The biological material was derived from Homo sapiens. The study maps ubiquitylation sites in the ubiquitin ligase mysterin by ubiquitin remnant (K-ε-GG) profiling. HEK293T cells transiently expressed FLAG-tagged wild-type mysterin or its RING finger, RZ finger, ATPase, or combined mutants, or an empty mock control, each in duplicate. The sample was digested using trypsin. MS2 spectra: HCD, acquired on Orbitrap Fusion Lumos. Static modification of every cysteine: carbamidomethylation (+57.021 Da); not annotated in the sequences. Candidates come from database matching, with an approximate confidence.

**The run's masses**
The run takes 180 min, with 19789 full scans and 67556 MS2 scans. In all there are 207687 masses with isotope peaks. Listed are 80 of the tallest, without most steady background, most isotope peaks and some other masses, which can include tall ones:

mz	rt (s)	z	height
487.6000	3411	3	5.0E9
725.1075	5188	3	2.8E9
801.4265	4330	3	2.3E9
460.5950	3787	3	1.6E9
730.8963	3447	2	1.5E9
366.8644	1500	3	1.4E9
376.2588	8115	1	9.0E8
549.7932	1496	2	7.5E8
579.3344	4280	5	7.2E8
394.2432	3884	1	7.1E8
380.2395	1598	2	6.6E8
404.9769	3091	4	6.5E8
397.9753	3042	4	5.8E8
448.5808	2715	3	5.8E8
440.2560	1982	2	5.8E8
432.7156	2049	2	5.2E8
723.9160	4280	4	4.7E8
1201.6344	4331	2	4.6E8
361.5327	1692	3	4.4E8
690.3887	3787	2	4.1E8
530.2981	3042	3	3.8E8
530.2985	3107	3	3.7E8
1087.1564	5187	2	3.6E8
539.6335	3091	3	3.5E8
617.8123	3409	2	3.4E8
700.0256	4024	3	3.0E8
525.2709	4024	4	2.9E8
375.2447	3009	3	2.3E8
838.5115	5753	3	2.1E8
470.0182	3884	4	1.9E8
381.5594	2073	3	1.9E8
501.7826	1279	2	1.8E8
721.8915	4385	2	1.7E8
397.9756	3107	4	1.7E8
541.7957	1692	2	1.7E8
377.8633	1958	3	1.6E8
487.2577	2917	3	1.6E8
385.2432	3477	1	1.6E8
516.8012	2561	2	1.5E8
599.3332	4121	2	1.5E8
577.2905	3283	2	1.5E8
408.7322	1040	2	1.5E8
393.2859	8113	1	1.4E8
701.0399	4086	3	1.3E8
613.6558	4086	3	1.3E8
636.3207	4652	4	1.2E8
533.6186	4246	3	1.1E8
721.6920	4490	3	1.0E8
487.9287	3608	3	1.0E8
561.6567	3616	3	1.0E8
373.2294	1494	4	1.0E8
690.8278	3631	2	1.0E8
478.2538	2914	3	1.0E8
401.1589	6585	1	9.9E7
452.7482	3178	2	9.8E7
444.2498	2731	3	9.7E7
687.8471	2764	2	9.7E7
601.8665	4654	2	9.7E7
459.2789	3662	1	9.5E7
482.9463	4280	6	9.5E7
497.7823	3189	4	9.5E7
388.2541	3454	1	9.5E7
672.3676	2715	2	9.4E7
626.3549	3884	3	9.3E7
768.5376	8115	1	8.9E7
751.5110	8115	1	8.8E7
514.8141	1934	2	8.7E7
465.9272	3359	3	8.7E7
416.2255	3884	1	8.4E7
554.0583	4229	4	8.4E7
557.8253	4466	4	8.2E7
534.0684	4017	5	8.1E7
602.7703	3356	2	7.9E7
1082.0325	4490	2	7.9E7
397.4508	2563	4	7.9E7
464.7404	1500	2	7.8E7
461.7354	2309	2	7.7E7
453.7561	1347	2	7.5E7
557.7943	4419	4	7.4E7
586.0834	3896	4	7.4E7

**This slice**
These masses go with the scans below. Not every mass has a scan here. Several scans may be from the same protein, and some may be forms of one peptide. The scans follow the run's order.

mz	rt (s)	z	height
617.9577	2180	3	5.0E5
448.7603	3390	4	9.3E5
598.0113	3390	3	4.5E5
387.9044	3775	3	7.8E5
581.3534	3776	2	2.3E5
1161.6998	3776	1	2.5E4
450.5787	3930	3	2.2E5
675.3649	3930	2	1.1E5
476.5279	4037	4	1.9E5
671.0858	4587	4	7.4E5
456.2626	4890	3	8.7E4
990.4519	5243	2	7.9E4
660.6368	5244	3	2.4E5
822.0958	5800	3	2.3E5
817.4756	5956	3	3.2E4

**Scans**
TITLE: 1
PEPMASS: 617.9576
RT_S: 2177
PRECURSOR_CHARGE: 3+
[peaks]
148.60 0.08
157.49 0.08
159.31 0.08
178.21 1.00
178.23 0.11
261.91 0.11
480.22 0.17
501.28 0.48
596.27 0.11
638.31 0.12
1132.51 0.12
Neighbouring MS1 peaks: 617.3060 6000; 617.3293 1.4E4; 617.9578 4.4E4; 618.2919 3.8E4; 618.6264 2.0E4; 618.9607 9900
Peak identities: 480.22 = b4, 501.28 = y4, 638.31 = y10²⁺
Candidates, best first:
1) HQDVPSQDDSK[GG]PTQR [60%]
From: L-aminoadipate-semialdehyde dehydrogenase-phosphopantetheinyl transferase (AASDHPPT, Q9NRN7), if the peptide is right

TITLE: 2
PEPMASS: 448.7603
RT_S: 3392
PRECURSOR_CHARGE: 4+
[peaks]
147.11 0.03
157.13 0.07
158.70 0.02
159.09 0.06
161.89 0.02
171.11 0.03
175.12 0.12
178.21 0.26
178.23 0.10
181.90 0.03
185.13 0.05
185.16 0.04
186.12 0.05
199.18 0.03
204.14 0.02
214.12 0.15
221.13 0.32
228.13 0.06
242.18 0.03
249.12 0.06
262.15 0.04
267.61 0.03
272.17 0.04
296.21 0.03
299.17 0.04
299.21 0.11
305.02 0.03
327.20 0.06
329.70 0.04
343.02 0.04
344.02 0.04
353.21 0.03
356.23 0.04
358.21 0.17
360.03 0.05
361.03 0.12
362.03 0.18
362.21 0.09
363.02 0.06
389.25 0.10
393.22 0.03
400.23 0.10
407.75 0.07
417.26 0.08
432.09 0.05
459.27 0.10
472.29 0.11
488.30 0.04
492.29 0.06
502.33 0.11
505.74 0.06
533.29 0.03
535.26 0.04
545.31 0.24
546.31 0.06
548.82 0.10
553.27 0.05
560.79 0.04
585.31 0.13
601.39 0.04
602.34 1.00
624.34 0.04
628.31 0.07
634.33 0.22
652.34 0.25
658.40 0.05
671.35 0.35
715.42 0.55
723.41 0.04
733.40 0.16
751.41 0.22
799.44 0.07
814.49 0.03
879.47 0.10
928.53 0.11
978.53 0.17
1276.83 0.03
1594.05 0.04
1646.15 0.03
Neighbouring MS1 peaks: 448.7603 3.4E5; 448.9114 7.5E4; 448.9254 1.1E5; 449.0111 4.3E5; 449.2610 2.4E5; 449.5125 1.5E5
Peak identities: 171.11 = internal LG, 175.12 = y1, 214.12 = internal GGV, 228.13 = internal LGG, 272.17 = y6³⁺, 299.17 = internal LGQ, 327.20 = internal VLGG, 358.21 = y5²⁺, 393.22 = b4, 400.23 = y2-NH3, 407.75 = y6²⁺, 417.26 = y2, 533.29 = b6-H2O, 545.31 = y3, 585.31 = y4-NH3, 602.34 = y4, 624.34 = a7, 634.33 = b7-H2O, 652.34 = b7, 715.42 = y5, 723.41 = a8, 733.40 = b8-H2O, 751.41 = b8, 814.49 = y6, 928.53 = y8, 978.53 = b11
Candidates, best first:
1) VGVHTGTVLGGVLGQK[GG]R [99%]
From: Adenylate cyclase type 3 (ADCY3, O60266)

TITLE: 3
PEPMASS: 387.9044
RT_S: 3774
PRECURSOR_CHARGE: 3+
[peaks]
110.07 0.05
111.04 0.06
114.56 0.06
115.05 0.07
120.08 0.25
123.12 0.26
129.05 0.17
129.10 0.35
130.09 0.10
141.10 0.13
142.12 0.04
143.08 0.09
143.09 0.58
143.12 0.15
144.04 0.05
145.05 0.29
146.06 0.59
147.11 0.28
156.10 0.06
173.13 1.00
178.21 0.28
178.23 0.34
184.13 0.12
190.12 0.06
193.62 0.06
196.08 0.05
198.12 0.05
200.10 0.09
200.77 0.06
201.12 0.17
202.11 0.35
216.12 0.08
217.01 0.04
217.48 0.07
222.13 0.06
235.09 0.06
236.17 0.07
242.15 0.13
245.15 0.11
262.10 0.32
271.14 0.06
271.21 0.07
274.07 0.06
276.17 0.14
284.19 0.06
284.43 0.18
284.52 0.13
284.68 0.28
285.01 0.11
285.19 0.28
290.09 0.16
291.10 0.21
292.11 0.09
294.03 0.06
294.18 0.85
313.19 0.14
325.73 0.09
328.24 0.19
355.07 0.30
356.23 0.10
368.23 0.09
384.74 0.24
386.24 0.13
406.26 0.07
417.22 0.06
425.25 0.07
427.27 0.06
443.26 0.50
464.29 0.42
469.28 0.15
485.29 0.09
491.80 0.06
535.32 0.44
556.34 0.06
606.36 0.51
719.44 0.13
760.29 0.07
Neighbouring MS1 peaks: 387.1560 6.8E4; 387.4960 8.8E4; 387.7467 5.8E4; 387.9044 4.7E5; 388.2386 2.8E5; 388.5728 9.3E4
Peak identities: 120.08 = imm. F, 129.10 = y1-H2O, 130.09 = y1-NH3, 147.11 = y1, 173.13 = a2, 200.10 = internal AAG, 201.12 = b2, 222.13 = b3²⁺, 242.15 = internal AGI, 276.17 = y2-H2O, 294.18 = y2, 313.19 = internal IAAG, 425.25 = b3-H2O, 443.26 = b3, 464.29 = y4, 535.32 = y5, 606.36 = y6, 719.44 = y7
Candidates, best first:
1) SLK[GG]IAAGIFK [99%]
From: BRO1 domain-containing protein BROX (BROX, Q5VW32)

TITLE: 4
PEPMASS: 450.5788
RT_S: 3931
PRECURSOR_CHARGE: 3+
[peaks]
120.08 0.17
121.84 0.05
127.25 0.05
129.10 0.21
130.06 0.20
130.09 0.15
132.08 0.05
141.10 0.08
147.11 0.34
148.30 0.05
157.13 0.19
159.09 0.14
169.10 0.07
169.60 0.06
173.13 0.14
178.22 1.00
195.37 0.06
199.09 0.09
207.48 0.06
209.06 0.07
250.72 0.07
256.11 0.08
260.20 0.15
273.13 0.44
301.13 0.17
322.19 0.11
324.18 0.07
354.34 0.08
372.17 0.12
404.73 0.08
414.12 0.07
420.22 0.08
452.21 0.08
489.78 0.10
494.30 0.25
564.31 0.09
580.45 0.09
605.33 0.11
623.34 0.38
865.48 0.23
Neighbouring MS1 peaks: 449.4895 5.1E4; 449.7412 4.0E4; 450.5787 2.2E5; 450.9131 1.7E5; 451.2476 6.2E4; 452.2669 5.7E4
Peak identities: 120.08 = imm. F, 129.10 = y1-H2O, 130.09 = y1-NH3, 147.11 = y1, 159.09 = imm. W, 260.20 = y2, 273.13 = a2, 301.13 = b2, 372.17 = b3, 489.78 = y7²⁺, 494.30 = y4, 605.33 = y5-H2O, 623.34 = y5, 865.48 = y6
Candidates, best first:
1) NWALK[GG]ESFIK [99%]
From: L-aminoadipate-semialdehyde dehydrogenase-phosphopantetheinyl transferase (AASDHPPT, Q9NRN7)

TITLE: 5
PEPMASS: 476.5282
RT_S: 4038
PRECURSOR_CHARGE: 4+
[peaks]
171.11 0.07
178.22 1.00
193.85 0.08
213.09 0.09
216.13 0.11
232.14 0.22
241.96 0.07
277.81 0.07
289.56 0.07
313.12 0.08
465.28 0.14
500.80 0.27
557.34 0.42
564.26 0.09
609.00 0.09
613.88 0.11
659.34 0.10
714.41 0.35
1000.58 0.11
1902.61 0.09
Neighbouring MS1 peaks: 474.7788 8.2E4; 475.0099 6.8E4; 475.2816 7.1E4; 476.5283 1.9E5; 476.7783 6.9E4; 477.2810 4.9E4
Peak identities: 171.11 = b2, 216.13 = internal SK, 465.28 = y7²⁺, 500.80 = y8²⁺, 557.34 = y9²⁺, 564.26 = b5, 613.88 = y10²⁺, 659.34 = b6-H2O, 714.41 = y5, 1000.58 = y8
Candidates, best first:
1) GIETYLIIASKPEVK[GG]K [85%]
From: Adenylate cyclase type 3 (ADCY3, O60266)

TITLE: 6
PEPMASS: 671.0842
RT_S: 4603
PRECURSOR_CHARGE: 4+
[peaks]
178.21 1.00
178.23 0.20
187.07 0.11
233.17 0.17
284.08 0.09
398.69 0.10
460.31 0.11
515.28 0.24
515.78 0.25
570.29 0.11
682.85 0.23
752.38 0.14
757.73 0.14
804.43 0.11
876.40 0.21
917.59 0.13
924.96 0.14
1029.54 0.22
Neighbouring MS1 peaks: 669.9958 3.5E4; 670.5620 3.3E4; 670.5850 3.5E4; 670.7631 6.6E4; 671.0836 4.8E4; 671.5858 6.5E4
Peak identities: 187.07 = b2, 515.28 = y9²⁺, 515.78 = y9²⁺+i, 682.85 = y12²⁺, 924.96 = y15²⁺, 1029.54 = y9
Candidates, best first:
1) DALQEIYNQK[GG]GMFPGEQFKPAR [60%]
From: 1-acyl-sn-glycerol-3-phosphate acyltransferase gamma (AGPAT3, Q9NRZ7), if the peptide is right

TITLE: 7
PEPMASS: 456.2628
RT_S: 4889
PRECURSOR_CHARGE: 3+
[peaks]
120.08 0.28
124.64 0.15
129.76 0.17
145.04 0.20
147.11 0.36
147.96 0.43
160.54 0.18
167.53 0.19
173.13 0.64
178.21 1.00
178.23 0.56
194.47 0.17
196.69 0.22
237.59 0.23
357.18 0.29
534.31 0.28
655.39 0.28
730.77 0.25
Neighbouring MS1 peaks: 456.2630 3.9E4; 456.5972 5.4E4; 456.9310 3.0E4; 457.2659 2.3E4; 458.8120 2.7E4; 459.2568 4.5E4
Peak identities: 120.08 = imm. F, 147.11 = y1, 534.31 = y9²⁺, 655.39 = y5
Candidates, best first:
1) GK[GG]GELLTFFLK [90%]
From: Adenylate cyclase type 3 (ADCY3, O60266)

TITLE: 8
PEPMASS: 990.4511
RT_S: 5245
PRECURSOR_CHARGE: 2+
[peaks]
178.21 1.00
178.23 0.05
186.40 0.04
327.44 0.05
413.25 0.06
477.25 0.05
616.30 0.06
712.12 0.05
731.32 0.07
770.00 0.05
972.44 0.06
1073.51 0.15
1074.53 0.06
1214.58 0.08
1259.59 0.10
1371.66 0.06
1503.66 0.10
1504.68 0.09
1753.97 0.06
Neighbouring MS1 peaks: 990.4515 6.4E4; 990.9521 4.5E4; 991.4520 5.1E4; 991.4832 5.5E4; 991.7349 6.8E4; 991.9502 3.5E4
Peak identities: 477.25 = b3, 616.30 = y4, 731.32 = y5, 1073.51 = y8, 1259.59 = y9, 1503.66 = y11
Candidates, best first:
1) SFK[GG]DEWTQLDMFYR [90%]
From: L-aminoadipate-semialdehyde dehydrogenase-phosphopantetheinyl transferase (AASDHPPT, Q9NRN7)

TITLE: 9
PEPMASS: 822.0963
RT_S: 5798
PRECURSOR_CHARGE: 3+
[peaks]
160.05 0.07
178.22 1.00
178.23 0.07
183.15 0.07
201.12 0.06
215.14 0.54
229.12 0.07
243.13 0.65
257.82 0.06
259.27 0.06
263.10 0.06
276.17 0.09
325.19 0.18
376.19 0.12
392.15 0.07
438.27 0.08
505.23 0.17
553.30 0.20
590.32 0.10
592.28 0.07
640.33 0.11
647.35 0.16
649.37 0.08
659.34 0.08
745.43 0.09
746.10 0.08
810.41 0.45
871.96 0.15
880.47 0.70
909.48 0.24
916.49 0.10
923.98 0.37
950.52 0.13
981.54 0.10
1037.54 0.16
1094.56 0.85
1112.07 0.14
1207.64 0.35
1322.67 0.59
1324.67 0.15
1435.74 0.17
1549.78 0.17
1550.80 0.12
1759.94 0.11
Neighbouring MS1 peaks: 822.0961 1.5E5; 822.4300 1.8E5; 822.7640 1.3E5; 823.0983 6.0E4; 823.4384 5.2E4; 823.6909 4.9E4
Peak identities: 215.14 = a2, 229.12 = internal DL, 243.13 = b2, 263.10 = internal FD, 276.17 = y2, 325.19 = internal PLN, 376.19 = internal FDL, 392.15 = internal EFD, 438.27 = internal PLNL, 505.23 = b4, 553.30 = internal PLNLD, 647.35 = y4, 810.41 = y5, 871.96 = y14-NH3²⁺, 880.47 = y14²⁺, 909.48 = y6, 923.98 = y15²⁺, 1037.54 = y7, 1094.56 = y8, 1207.64 = y9, 1322.67 = y10, 1435.74 = y11, 1549.78 = y12, 1759.94 = y14
Candidates, best first:
1) LEFDLSPLNLDIGQVYK[GG]ETR [99%]
From: L-aminoadipate-semialdehyde dehydrogenase-phosphopantetheinyl transferase (AASDHPPT, Q9NRN7)

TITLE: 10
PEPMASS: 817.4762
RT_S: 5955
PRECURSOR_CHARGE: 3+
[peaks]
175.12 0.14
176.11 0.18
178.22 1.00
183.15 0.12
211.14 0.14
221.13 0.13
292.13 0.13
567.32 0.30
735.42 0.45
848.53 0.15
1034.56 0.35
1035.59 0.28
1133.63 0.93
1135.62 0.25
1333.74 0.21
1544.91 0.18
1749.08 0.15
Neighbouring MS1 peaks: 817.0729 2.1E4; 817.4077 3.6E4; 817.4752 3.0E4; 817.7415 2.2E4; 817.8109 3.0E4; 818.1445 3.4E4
Peak identities: 175.12 = y1, 183.15 = a2, 211.14 = b2, 567.32 = y10²⁺, 1133.63 = y10, 1333.74 = y12
Candidates, best first:
1) IPQAALAK[GG]PISIPTNLVSLFSR [60%]
From: Protein PAT1 homolog 1 (PATL1, Q86TB9), if the peptide is right

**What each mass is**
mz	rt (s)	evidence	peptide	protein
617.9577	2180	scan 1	HQDVPSQDDSK[GG]PTQR (uncertain)	AASDHPPT, if the peptide is right
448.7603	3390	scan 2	VGVHTGTVLGGVLGQK[GG]R	ADCY3
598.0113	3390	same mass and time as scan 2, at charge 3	VGVHTGTVLGGVLGQK[GG]R	ADCY3
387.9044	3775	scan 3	SLK[GG]IAAGIFK	BROX
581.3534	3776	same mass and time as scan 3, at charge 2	SLK[GG]IAAGIFK	BROX
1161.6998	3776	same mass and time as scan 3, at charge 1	SLK[GG]IAAGIFK	BROX
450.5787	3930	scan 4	NWALK[GG]ESFIK	AASDHPPT
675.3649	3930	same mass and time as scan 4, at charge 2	NWALK[GG]ESFIK	AASDHPPT
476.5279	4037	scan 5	GIETYLIIASKPEVK[GG]K	ADCY3
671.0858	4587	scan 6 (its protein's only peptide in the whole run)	DALQEIYNQK[GG]GMFPGEQFKPAR (uncertain)	AGPAT3, if the peptide is right (rests on one peptide)
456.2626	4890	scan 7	GK[GG]GELLTFFLK	ADCY3
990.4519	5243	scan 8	SFK[GG]DEWTQLDMFYR	AASDHPPT
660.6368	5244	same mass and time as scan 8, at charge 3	SFK[GG]DEWTQLDMFYR	AASDHPPT
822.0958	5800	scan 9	LEFDLSPLNLDIGQVYK[GG]ETR	AASDHPPT
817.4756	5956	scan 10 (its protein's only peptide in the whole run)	IPQAALAK[GG]PISIPTNLVSLFSR (uncertain)	PATL1, if the peptide is right (rests on one peptide)

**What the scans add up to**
- Scans 2, 5 and 7: 3 peptides of Adenylate cyclase type 3 (ADCY3, O60266). These scans cover residues 413-429, 486-501 and 1110-1120 of its 1144 residues.
- Scans 4, 8 and 9: 3 peptides of L-aminoadipate-semialdehyde dehydrogenase-phosphopantetheinyl transferase (AASDHPPT, Q9NRN7). These scans cover residues 162-185 and 198-217 of its 309 residues. Scan 1 may belong here too.